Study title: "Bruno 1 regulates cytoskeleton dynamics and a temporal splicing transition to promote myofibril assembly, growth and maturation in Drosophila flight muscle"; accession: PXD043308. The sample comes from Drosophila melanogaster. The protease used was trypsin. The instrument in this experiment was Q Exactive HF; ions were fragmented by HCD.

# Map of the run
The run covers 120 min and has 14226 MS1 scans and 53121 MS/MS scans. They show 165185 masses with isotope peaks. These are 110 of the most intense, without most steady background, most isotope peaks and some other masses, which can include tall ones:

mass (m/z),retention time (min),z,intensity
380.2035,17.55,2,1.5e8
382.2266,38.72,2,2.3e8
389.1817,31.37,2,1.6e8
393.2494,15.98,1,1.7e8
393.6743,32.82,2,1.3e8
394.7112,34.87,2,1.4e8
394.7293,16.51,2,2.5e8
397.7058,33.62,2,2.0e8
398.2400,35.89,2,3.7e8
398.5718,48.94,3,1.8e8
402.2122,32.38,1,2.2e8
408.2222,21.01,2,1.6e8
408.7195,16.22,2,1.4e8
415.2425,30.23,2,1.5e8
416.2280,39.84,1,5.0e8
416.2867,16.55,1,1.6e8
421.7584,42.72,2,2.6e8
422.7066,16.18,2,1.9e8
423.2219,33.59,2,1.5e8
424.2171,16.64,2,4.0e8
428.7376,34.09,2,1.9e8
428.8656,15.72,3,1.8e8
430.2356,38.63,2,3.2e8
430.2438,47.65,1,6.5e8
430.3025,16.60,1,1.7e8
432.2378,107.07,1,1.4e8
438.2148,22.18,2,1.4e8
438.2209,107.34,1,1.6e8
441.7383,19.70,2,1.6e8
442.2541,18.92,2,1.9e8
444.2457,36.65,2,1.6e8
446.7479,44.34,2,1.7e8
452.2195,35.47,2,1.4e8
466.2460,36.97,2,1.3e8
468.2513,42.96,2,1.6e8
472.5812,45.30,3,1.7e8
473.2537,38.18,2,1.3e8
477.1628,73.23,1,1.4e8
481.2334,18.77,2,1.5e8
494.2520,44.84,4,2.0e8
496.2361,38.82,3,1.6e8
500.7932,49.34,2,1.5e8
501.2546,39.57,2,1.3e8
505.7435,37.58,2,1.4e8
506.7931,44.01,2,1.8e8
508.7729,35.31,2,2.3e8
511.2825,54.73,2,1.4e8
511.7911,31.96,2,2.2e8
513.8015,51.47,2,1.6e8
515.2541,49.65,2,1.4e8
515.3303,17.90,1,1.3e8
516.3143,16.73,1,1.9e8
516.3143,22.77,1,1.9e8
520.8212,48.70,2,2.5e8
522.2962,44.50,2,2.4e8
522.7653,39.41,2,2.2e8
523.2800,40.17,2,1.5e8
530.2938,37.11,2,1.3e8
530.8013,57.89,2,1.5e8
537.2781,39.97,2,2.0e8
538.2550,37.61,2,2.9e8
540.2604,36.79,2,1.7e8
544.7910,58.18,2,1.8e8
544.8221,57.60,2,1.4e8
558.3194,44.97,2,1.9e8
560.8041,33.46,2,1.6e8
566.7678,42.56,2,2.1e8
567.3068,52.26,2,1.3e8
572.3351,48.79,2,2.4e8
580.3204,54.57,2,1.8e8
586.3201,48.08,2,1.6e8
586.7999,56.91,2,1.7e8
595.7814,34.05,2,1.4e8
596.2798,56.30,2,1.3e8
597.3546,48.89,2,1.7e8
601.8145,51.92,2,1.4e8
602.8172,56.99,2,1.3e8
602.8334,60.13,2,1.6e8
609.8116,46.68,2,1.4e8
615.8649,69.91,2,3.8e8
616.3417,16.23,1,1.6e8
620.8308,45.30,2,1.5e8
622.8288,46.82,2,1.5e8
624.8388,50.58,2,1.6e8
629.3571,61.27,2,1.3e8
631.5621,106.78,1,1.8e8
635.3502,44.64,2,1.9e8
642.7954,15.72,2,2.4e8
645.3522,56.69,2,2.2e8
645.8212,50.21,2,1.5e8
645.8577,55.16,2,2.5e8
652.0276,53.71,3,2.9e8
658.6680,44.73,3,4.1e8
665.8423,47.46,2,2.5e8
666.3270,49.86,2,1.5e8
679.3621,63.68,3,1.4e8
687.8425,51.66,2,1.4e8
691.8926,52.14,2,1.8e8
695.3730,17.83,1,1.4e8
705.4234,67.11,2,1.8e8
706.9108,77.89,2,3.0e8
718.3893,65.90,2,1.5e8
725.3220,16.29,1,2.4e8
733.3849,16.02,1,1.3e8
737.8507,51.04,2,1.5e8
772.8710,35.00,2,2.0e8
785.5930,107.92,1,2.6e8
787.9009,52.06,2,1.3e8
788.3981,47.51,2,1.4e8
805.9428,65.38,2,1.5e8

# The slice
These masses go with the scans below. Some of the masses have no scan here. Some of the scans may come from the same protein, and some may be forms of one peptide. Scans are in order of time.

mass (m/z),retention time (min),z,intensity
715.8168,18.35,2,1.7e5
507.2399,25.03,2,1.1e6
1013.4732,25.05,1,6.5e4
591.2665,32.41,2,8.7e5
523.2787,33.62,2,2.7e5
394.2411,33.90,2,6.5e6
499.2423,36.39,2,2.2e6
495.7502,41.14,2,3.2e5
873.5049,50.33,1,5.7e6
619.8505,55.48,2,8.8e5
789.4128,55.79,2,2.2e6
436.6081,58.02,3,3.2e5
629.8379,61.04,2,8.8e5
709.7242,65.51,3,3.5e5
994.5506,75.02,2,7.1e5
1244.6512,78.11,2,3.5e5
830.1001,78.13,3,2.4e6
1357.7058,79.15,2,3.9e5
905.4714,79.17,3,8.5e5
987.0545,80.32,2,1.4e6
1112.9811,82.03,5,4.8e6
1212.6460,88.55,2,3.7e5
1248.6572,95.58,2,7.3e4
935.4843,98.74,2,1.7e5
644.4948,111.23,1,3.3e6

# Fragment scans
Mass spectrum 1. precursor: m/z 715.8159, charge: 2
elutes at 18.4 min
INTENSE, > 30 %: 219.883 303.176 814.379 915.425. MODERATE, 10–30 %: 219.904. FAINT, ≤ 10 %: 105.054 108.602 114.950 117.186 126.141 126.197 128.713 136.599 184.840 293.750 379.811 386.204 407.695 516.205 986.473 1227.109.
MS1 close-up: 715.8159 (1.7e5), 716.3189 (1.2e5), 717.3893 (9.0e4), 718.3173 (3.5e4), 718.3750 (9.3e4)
Ion assignments: y2 = 303.176, y7(2+) = 407.695, b5 = 516.205, y7 = 814.379, y8 = 915.425, y9 = 986.473
Suggested sequence: TDNNATPNNADQR
Match confidence: 90%

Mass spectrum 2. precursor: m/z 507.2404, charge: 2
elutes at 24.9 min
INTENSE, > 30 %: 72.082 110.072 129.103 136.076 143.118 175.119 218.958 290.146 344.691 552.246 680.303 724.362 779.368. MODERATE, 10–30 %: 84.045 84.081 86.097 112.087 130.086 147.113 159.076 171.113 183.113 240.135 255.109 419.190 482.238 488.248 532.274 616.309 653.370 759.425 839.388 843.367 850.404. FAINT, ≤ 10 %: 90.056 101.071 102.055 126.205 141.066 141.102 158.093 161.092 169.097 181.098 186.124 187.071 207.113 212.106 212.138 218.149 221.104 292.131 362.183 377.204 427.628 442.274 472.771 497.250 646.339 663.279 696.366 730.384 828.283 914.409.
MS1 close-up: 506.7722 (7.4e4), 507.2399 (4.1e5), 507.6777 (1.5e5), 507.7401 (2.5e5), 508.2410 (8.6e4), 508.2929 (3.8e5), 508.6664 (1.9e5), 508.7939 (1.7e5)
Ion assignments: immonium V = 72.082, immonium E-H2O = 84.045, immonium Q = 101.071, immonium E = 102.055, immonium R-NH3 = 112.087, immonium Y = 136.076, a2 = 143.118, y1-NH3 = 158.093, b2 = 171.113, y1 = 175.119, y4-CH4SO = 488.248, y4 = 552.246, y5-CH4SO = 616.309, y5-NH3 = 663.279, y5 = 680.303, y6-CH4SO = 779.368, y6 = 843.367, y7-CH4SO = 850.404, y7 = 914.409
Suggested sequence: VAYQEM(+15.99)TR
Match confidence: 99%

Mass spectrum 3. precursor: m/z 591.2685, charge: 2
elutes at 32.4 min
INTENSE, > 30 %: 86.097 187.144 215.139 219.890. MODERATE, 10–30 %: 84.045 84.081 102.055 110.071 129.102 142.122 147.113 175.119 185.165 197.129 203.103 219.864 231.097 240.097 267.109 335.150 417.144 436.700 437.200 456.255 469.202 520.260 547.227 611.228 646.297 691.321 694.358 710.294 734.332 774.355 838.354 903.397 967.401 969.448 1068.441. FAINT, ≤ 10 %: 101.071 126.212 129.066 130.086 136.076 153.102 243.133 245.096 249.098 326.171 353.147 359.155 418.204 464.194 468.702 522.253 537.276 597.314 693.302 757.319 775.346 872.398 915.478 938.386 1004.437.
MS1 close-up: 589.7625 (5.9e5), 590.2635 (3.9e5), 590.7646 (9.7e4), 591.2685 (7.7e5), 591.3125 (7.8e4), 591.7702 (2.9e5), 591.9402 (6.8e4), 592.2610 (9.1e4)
Ion assignments: immonium E-H2O = 84.045, immonium L/I = 86.097, immonium Q = 101.071, immonium E = 102.055, y1 = 175.119, a2 = 187.144, b2-H2O = 197.129, b2 = 215.139, b3-H2O = 326.171, y2 = 335.150, internal-TEQ = 359.155, y3 = 464.194, y4-CH4SO = 547.227, y4 = 611.228, y5-CH4SO = 646.297, y5 = 710.294, y6-CH4SO = 774.355, y6 = 838.354, y7-CH4SO = 903.397, y7 = 967.401, y8 = 1068.441
Suggested sequence: ITEQVM(+15.99)EC(+57.02)R
Match confidence: 99%

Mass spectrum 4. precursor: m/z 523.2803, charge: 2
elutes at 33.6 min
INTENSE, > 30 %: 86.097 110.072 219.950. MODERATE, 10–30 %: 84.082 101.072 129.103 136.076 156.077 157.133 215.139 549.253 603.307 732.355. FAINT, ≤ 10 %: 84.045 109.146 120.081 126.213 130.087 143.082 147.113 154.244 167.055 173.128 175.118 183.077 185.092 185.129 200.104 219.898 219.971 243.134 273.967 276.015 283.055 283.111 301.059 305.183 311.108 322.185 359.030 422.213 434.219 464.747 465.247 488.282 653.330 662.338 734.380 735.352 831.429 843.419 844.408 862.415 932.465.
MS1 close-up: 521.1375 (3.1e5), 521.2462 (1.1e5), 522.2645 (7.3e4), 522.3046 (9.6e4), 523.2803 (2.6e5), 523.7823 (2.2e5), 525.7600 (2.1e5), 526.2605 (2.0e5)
Ion assignments: immonium E-H2O = 84.045, immonium K-NH3 = 84.082, immonium L/I = 86.097, immonium Q = 101.072, y1-H2O = 129.103, y1-NH3 = 130.087, y1 = 147.113, a2 = 157.133, b2 = 185.129, y3 = 305.183, y8-H2O(2+) = 422.213, y5 = 549.253, y6 = 662.338, y8-H2O = 843.419, y8-NH3 = 844.408, y9 = 932.465
Suggested sequence: IAQALDESAK
Match confidence: 99%

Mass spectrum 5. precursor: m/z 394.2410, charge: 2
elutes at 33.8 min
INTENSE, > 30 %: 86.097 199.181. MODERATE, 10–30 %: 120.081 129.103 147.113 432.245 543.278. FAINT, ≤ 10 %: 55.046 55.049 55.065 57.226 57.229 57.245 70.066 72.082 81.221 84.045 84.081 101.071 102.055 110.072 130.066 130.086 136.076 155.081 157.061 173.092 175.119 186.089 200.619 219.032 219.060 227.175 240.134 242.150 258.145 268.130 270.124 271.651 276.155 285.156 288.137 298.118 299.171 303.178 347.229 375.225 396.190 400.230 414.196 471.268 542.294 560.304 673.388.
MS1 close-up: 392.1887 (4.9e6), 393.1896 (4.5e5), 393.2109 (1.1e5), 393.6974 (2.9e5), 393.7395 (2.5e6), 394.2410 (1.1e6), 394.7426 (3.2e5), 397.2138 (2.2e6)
Ion assignments: immonium V = 72.082, immonium E-H2O = 84.045, immonium K-NH3 = 84.081, immonium L/I = 86.097, immonium Q = 101.071, immonium E = 102.055, y1-H2O = 129.103, y1-NH3 = 130.086, y1 = 147.113, internal-QG = 186.089, a2 = 199.181, b2 = 227.175, internal-LQ = 242.150, y2-H2O = 258.145, y5-H2O(2+) = 271.651, y2 = 276.155, internal-QGV = 285.156, internal-LQG = 299.171, y3 = 375.225, internal-QGVE = 414.196, y4 = 432.245, y5-H2O = 542.294, y5-NH3 = 543.278, y5 = 560.304, y6 = 673.388
Suggested sequence: LLQGVEK via the M+1 peak
Match confidence: 90%

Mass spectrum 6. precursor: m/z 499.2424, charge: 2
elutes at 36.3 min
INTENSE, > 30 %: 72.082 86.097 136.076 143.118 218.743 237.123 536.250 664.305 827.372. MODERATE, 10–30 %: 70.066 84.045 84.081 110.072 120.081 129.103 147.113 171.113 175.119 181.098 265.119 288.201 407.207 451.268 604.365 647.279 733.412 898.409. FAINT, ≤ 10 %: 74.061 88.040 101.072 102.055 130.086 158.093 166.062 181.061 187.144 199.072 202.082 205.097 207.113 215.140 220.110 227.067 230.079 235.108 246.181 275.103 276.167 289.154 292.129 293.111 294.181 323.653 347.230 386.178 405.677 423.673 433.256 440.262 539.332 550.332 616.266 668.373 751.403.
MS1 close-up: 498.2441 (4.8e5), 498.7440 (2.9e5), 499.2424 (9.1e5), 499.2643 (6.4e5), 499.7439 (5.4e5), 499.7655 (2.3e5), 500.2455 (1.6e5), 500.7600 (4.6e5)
Relative to scan 2, this peptide measures about 16.00 Da lighter. Shared peaks include that scan's b2 and y1. Shifted by that mass: that scan's y4 to 536.250, y5 to 664.305, y6 to 827.372, y7 to 898.409.
Ion assignments: immonium V = 72.082, immonium T = 74.061, immonium E-H2O = 84.045, immonium Q = 101.072, immonium E = 102.055, immonium Y = 136.076, a2 = 143.118, y1-NH3 = 158.093, b2 = 171.113, y1 = 175.119, internal-AY-CO = 207.113, internal-AY = 235.108, y2 = 276.167, internal-YQ = 292.129, y5-H2O(2+) = 323.653, y6-NH3(2+) = 405.677, y3 = 407.207, y4 = 536.250, y5-NH3 = 647.279, y5 = 664.305, y6 = 827.372, y7 = 898.409
Suggested sequence: VAYQEMTR
Match confidence: 99%

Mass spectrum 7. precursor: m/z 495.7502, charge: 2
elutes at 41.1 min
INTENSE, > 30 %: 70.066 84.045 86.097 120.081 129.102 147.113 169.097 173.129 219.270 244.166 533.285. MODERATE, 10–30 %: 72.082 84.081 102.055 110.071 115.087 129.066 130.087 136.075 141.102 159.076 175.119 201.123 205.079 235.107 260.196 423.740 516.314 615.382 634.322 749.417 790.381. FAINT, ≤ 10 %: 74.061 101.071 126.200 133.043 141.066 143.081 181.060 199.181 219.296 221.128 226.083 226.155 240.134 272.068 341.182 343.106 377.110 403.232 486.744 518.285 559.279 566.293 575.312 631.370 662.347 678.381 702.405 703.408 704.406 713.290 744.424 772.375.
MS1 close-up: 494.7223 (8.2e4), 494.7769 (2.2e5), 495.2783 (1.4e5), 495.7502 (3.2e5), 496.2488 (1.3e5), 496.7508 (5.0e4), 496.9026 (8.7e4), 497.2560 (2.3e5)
Ion assignments: immonium E-H2O = 84.045, immonium K-NH3 = 84.081, immonium L/I = 86.097, a1 = 101.071, immonium E = 102.055, y1-H2O = 129.102, y1-NH3 = 130.087, immonium C(cam) = 133.043, y1 = 147.113, y2 = 260.196, b2-NH3 = 272.068, b3-NH3 = 343.106, prec-H2O(2+) = 486.744, y4 = 518.285, y5 = 631.370, y6 = 702.405, b6-H2O = 713.290
Suggested sequence: QC(+57.02)ALEEIK
Match confidence: 99%

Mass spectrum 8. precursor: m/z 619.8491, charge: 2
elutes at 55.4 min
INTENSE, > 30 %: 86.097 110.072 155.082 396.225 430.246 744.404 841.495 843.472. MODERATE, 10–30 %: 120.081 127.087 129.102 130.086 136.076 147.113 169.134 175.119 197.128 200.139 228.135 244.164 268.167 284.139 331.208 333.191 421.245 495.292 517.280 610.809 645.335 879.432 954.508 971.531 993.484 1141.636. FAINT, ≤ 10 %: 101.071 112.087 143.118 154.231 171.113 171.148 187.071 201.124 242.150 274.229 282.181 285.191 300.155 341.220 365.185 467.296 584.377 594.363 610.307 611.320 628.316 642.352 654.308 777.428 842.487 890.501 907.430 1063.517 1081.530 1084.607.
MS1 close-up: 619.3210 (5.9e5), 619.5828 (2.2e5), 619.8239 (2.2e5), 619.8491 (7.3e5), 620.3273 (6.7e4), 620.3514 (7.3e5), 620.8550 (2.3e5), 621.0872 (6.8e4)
Ion assignments: immonium L/I = 86.097, immonium Q = 101.071, a2 = 127.087, y1-H2O = 129.102, y1-NH3 = 130.086, internal-GL-CO = 143.118, y1 = 147.113, b2 = 155.082, internal-GL = 171.113, internal-QV-CO = 200.139, internal-QV = 228.135, internal-LQ = 242.150, b3 = 268.167, internal-PW = 284.139, y2 = 333.191, internal-LQV = 341.220, b4 = 396.225, y3 = 430.246, a5 = 467.296, b5 = 495.292, y4 = 517.280, b6 = 594.363, y5-NH3 = 628.316, y5 = 645.335, y6 = 744.404, y7 = 843.472, y8-NH3 = 954.508, y8 = 971.531, y9 = 1084.607, y10 = 1141.636
Suggested sequence: PGLQVVQSPWK
Match confidence: 90%

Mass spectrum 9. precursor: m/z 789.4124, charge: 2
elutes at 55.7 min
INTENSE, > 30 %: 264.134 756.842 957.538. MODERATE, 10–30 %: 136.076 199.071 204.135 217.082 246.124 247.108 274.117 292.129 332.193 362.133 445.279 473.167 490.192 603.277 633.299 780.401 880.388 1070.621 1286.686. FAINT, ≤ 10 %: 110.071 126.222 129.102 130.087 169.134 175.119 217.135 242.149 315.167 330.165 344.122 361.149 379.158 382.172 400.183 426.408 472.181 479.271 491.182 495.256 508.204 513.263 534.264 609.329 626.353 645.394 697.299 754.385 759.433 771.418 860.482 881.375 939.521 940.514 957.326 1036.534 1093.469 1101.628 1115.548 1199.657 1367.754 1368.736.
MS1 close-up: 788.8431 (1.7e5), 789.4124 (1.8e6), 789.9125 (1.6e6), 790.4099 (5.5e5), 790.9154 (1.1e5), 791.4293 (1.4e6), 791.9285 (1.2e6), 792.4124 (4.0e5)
Ion assignments: y1-H2O = 129.102, y1-NH3 = 130.087, immonium Y = 136.076, internal-SE-H2O = 199.071, y2 = 204.135, internal-SE = 217.082, internal-LQ = 242.149, a2 = 264.134, b2-H2O = 274.117, b2 = 292.129, y3-NH3 = 315.167, internal-SEL = 330.165, y3 = 332.193, b3-H2O = 361.149, b3-NH3 = 362.133, b3 = 379.158, internal-PTNS = 400.183, y4 = 445.279, y9(2+) = 479.271, b4-H2O = 490.192, b4-NH3 = 491.182, b4 = 508.204, internal-PTNSL = 513.263, b5-H2O = 603.277, internal-PTNSLL = 626.353, y6 = 645.394, y7 = 759.433, prec-H2O(2+) = 780.401, y8 = 860.482, y9-H2O = 939.521, y9-NH3 = 940.514, y9 = 957.538, y10 = 1070.621, b10-H2O = 1115.548, y11 = 1199.657, y12 = 1286.686
Suggested sequence: QYSELPTNSLLQGK
Match confidence: 99%

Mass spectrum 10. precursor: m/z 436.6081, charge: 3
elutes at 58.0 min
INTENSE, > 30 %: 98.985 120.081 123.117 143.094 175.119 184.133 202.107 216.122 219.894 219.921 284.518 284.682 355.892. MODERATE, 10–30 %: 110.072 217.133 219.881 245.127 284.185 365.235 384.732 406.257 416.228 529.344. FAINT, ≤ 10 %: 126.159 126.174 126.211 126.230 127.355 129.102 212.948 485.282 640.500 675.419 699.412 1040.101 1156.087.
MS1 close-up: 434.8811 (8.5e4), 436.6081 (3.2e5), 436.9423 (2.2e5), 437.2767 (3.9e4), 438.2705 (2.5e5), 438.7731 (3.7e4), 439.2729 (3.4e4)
Ion assignments: no ion series assigned
Suggested sequence: none found

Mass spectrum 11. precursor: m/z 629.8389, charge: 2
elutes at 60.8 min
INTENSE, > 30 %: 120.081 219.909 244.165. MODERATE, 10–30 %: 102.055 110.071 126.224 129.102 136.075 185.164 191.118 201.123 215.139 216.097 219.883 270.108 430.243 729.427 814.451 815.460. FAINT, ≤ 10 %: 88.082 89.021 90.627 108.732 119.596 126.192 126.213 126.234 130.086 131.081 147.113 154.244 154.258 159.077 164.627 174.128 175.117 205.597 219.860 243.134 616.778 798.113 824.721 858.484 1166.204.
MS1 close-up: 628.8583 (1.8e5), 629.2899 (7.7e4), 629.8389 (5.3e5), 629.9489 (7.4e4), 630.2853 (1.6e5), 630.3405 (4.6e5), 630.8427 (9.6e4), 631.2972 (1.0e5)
Ion assignments: immonium E = 102.055, y1-H2O = 129.102, y1-NH3 = 130.086, a2 = 131.081, y1 = 147.113, b2 = 159.077, y2 = 244.165, b3-H2O = 270.108, y3 = 430.243, y6 = 729.427, y7 = 858.484
Suggested sequence: ASELESVIWPK
Match confidence: 99%

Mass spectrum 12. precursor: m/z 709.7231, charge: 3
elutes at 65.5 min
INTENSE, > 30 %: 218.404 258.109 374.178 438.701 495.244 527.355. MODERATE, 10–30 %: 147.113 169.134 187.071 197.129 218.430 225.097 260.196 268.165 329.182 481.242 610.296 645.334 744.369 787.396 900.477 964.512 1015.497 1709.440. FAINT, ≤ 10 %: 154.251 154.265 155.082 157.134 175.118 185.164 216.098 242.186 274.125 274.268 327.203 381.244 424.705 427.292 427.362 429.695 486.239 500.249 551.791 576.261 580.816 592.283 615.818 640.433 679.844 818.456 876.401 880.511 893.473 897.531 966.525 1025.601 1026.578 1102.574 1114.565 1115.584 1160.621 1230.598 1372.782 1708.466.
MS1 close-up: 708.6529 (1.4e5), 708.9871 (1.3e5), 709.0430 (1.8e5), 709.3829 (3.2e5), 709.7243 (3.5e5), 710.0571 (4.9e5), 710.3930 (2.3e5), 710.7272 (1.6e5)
Ion assignments: y1 = 147.113, internal-PG = 155.082, internal-QS = 216.098, b2 = 225.097, y2-H2O = 242.186, internal-QE = 258.109, y2 = 260.196, internal-IPG = 268.165, internal-QSL = 329.182, b7(2+) = 374.178, b8-H2O(2+) = 429.695, b8(2+) = 438.701, b9-H2O(2+) = 486.239, b9(2+) = 495.244, y5 = 527.355, b10(2+) = 551.791, b6-H2O = 592.283, b6 = 610.296, b11(2+) = 615.818, y6 = 640.433, b12(2+) = 679.844, b13(2+) = 744.369, b8 = 876.401, y8-NH3 = 880.511, y8 = 897.531, y9 = 1025.601, b10 = 1102.574
Suggested sequence: HSGQSLHELLQQEIPGILK
Match confidence: 99%

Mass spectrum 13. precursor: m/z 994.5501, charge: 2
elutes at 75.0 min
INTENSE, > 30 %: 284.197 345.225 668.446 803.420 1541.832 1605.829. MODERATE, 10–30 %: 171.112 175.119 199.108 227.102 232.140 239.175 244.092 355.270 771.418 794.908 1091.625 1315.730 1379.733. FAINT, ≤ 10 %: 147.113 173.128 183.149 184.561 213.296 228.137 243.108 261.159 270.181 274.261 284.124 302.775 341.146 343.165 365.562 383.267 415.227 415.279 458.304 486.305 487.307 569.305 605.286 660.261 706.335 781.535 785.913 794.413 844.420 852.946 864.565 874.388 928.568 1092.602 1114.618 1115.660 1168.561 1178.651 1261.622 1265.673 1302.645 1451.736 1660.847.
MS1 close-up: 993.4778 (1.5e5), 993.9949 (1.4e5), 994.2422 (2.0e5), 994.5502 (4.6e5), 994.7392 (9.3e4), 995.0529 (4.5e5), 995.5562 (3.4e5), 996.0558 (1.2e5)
Ion assignments: b2 = 171.112, y1 = 175.119, internal-PE-CO = 199.108, internal-PE = 227.102, y2 = 232.140, internal-EGG = 244.092, internal-GLV = 270.181, internal-PEG = 284.124, b3 = 284.197, internal-PEGG = 341.146, y3 = 345.225, a4 = 355.270, b4 = 383.267, y4 = 458.304, y6 = 668.446, y15-CH4SO(2+) = 771.418, y7 = 781.535, y15-H2O(2+) = 794.413, y15-NH3(2+) = 794.908, y15(2+) = 803.420, y16(2+) = 852.946, y8-CH4SO = 864.565, y8 = 928.568, y9 = 1091.625, y10 = 1178.651, y11 = 1265.673, b13-H2O = 1302.645, y13-CH4SO = 1315.730, y13 = 1379.733, y15-CH4SO = 1541.832, y15 = 1605.829
Suggested sequence: LGLVPEGGSSYM(+15.99)LPLILGR
Match confidence: 99%

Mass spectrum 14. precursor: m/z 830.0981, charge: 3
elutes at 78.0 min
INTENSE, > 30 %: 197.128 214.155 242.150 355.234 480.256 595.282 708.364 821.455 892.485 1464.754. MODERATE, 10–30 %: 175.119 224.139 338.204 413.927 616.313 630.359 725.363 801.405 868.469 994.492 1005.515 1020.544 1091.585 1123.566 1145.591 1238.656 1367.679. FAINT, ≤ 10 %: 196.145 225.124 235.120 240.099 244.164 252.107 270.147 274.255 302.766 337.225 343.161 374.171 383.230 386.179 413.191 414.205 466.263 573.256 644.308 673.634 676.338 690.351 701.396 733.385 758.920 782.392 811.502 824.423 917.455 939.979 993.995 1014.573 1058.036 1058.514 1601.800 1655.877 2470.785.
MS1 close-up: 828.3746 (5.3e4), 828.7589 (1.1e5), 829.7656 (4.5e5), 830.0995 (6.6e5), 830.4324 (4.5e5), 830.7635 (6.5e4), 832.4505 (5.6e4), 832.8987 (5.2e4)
Ion assignments: y1 = 175.119, a2 = 214.155, b2-H2O = 224.139, b2-NH3 = 225.124, internal-HP = 235.120, b2 = 242.150, b3-H2O = 337.225, b3-NH3 = 338.204, b3 = 355.234, internal-PEF = 374.171, internal-FQH = 413.191, b4-NH3 = 466.263, y4 = 480.256, y5 = 595.282, b10-H2O(2+) = 616.313, internal-PEFAQA = 644.308, y6-H2O = 690.351, y6 = 708.364, b12-H2O(2+) = 725.363, y14(2+) = 801.405, y7 = 821.455, b7-H2O = 868.469, y8 = 892.485, y17-H2O(2+) = 993.995, y17-NH3(2+) = 994.492, b8-H2O = 1005.515, y9 = 1020.544, y18-H2O(2+) = 1058.036, y18-NH3(2+) = 1058.514, y10 = 1091.585, y19(2+) = 1123.566, y11 = 1238.656, y12 = 1367.679, y13 = 1464.754, y14 = 1601.800
Suggested sequence: QLLQQFQHPEFAQAIIDFASR via the M+1 peak
Match confidence: 98%

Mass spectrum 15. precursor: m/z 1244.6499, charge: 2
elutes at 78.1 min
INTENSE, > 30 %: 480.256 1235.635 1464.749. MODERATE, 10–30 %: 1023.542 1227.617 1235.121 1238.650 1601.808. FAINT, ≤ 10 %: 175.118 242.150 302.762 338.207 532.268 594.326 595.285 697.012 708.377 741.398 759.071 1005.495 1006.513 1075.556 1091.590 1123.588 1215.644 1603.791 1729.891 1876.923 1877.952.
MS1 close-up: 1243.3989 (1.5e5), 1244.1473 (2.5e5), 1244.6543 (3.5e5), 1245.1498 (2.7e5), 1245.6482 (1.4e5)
Ion assignments: y1 = 175.118, b2 = 242.150, b3-NH3 = 338.207, y4 = 480.256, b5-NH3 = 594.326, y5 = 595.285, y6 = 708.377, b6-NH3 = 741.398, b8-NH3 = 1006.513, b8 = 1023.542, y10 = 1091.590, y19(2+) = 1123.588, prec-H2O(2+) = 1235.121, prec-NH3(2+) = 1235.635, y11 = 1238.650, y13 = 1464.749, y14 = 1601.808, y15 = 1729.891, y16 = 1876.923
Suggested sequence: QLLQQFQHPEFAQAIIDFASR via the M+1 peak
Match confidence: 99%

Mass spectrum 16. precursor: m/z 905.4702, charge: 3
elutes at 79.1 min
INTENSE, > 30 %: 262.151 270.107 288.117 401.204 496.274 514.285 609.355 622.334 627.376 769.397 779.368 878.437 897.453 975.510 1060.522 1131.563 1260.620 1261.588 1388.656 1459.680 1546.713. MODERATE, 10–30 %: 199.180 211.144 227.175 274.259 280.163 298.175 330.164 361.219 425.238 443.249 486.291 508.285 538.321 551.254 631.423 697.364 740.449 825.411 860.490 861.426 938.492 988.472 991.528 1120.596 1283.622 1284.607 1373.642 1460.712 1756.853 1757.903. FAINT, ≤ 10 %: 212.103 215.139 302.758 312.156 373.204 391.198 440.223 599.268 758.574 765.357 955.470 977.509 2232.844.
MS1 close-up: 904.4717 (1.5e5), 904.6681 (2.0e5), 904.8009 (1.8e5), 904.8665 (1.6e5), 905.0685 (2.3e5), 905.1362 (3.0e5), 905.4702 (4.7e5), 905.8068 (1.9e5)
Ion assignments: internal-IL-CO = 199.180, internal-PL = 211.144, internal-IL = 227.175, y2 = 262.151, b3-H2O = 270.107, internal-PLS-H2O = 280.163, b3 = 288.117, internal-PLS = 298.175, internal-SEI-H2O = 312.156, internal-SEI = 330.164, y3 = 361.219, b4 = 401.204, y7-H2O(2+) = 440.223, internal-SEIL = 443.249, a5 = 486.291, b5-H2O = 496.274, y4 = 508.285, b5 = 514.285, b6-H2O = 609.355, y5 = 622.334, b6 = 627.376, b7 = 740.449, y13-NH3(2+) = 765.357, y6 = 769.397, y7 = 897.453, y8 = 1060.522, y9 = 1131.563, y10 = 1260.620, y11 = 1388.656, y12 = 1459.680, y13 = 1546.713, y15 = 1756.853
Suggested sequence: ASEILLLSEPLSAQEAYQFNFVSR via the M+2 peak
Match confidence: 99%

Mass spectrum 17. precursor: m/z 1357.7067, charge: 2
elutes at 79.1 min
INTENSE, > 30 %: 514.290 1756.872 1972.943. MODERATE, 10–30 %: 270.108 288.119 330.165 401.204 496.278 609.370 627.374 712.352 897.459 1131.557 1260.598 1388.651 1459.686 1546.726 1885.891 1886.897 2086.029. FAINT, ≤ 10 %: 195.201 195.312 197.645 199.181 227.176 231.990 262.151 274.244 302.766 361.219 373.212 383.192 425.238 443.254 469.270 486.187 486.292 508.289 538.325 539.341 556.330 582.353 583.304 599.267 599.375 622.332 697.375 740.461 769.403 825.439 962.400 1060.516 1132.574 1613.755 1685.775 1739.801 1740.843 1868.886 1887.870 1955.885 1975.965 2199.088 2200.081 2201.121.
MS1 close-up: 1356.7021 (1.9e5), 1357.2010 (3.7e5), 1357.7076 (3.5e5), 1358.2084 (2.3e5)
Ion assignments: internal-IL-CO = 199.181, internal-IL = 227.176, y2 = 262.151, b3-H2O = 270.108, b3 = 288.119, internal-SEI = 330.165, y3 = 361.219, b4-H2O = 383.192, b4 = 401.204, internal-SEIL = 443.254, a5 = 486.292, b5-H2O = 496.278, y4 = 508.289, b5 = 514.290, a6 = 599.375, b6-H2O = 609.370, y5 = 622.332, b6 = 627.374, b7 = 740.461, y6 = 769.403, y7 = 897.459, y8 = 1060.516, y9 = 1131.557, y10 = 1260.598, y11 = 1388.651, y12 = 1459.686, y13 = 1546.726, y15 = 1756.872, y16-NH3 = 1868.886, y16 = 1885.891, y16 iso1 = 1886.897, y17-NH3 = 1955.885, y17 = 1972.943, y18 = 2086.029, y19 = 2199.088, y19 iso1 = 2200.081
Suggested sequence: ASEILLLSEPLSAQEAYQFNFVSR via the M+2 peak
Match confidence: 99%

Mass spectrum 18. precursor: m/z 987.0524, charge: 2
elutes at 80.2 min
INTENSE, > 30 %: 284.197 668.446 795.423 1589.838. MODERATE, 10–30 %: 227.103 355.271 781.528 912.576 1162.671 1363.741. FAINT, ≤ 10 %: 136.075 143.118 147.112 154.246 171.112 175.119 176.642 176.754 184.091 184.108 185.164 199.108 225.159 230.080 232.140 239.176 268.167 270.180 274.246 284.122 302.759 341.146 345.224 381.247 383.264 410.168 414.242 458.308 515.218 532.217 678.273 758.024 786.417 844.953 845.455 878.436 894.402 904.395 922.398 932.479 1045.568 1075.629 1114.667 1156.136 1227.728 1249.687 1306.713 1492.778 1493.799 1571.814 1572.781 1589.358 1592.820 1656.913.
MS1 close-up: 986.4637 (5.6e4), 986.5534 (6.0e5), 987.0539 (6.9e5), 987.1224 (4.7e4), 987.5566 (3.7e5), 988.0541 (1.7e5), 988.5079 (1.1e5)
Ion assignments: immonium Y = 136.075, a2 = 143.118, b2 = 171.112, y1 = 175.119, internal-PE-CO = 199.108, internal-PE = 227.103, y2 = 232.140, internal-GLV = 270.180, internal-PEG = 284.122, b3 = 284.197, internal-PEGG = 341.146, y3 = 345.224, a4 = 355.271, b4 = 383.264, y4 = 458.308, y6 = 668.446, y7 = 781.528, y15-H2O(2+) = 786.417, y15(2+) = 795.423, y16(2+) = 844.953, y16(2+) iso1 = 845.455, y8 = 912.576, y9 = 1075.629, y10 = 1162.671, y11 = 1249.687, y12 = 1306.713, y13 = 1363.741, y14 = 1492.778, y15-H2O = 1571.814, y15 = 1589.838
Suggested sequence: LGLVPEGGSSYMLPLILGR via the M+1 peak
Match confidence: 99%

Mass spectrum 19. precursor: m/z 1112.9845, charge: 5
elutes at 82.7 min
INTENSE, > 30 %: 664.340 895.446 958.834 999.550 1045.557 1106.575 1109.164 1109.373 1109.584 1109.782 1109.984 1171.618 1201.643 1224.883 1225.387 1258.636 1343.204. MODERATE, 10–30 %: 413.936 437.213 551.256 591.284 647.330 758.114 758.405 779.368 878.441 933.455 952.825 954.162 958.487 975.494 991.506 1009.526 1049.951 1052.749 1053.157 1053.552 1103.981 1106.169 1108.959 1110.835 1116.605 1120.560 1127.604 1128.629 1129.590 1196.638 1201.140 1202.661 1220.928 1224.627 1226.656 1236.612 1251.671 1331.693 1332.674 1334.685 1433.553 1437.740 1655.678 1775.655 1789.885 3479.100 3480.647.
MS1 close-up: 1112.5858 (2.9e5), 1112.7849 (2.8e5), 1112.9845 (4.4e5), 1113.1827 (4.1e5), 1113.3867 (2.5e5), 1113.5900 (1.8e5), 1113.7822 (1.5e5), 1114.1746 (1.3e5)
Ion assignments: no ion series assigned
Suggested sequence: unknown

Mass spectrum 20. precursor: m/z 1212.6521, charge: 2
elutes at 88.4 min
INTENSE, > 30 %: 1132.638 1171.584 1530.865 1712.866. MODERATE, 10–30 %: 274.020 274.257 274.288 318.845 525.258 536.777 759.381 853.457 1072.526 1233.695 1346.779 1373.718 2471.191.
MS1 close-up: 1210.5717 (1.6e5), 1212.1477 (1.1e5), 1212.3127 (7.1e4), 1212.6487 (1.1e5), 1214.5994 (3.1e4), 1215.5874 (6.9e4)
Ion assignments: no ion series assigned
Suggested sequence: no reliable match

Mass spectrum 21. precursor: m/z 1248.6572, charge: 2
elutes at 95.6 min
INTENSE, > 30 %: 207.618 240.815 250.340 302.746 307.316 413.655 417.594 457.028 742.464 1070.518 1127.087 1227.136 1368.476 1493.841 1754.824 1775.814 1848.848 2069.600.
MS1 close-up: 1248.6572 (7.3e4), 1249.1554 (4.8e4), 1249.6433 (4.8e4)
Ion assignments: no ion series assigned
Suggested sequence: unidentified

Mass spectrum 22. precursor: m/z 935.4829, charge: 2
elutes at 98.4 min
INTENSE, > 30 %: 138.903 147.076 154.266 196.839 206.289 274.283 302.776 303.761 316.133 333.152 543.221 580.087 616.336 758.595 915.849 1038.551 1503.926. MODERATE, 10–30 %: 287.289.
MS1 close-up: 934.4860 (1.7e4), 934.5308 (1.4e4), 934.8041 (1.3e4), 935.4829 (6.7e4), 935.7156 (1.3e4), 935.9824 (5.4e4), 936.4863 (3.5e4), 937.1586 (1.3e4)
Ion assignments: y1 = 147.076, y2-NH3 = 316.133, y2 = 333.152, b6 = 543.221
Suggested sequence: GAEPGMPPLNLFSLLWQ
Match confidence: 60%

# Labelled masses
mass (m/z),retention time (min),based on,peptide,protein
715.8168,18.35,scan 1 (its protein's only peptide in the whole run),TDNNATPNNADQR,Bap55 (rests on one peptide)
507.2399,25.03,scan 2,VAYQEM(+15.99)TR,Dci
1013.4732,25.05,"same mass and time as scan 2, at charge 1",VAYQEM(+15.99)TR,Dci
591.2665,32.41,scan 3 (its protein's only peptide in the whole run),ITEQVM(+15.99)EC(+57.02)R,Slh (rests on one peptide)
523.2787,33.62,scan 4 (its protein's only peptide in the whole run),IAQALDESAK,RhoGAP92B (rests on one peptide)
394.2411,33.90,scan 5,LLQGVEK via the M+1 peak,Mhc (or a close relative)
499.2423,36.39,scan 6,VAYQEMTR,Dci
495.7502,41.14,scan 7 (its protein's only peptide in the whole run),QC(+57.02)ALEEIK,Pk92B-RC (rests on one peptide)
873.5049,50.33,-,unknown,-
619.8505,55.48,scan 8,PGLQVVQSPWK,"Uncharacterized protein, isoform L (H9XVM9)"
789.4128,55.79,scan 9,QYSELPTNSLLQGK,Dci
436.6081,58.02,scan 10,unknown,-
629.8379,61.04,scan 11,ASELESVIWPK,Dci
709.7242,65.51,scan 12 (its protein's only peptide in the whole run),HSGQSLHELLQQEIPGILK,fh (rests on one peptide)
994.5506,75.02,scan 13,LGLVPEGGSSYM(+15.99)LPLILGR,Dci
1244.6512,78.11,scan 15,QLLQQFQHPEFAQAIIDFASR via the M+1 peak,Dci
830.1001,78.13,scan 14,QLLQQFQHPEFAQAIIDFASR via the M+1 peak,Dci
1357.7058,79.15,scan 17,ASEILLLSEPLSAQEAYQFNFVSR via the M+2 peak,Dci
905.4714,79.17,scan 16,ASEILLLSEPLSAQEAYQFNFVSR via the M+2 peak,Dci
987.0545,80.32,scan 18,LGLVPEGGSSYMLPLILGR via the M+1 peak,Dci
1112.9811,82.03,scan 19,unknown,-
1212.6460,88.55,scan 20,unknown,-
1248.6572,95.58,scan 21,unknown,-
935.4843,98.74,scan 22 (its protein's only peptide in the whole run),GAEPGMPPLNLFSLLWQ (uncertain),"Tom7, if the peptide is right (rests on one peptide)"
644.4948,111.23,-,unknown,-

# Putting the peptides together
- Scans 2, 6, 9, 11, 13, 14, 15, 16, 17 and 18: 6 peptides of GH11143p (Dci, Q8MR61). These scans cover residues 37-44, 144-162, 165-188, 192-202, 205-218 and 239-259 of its 265 residues.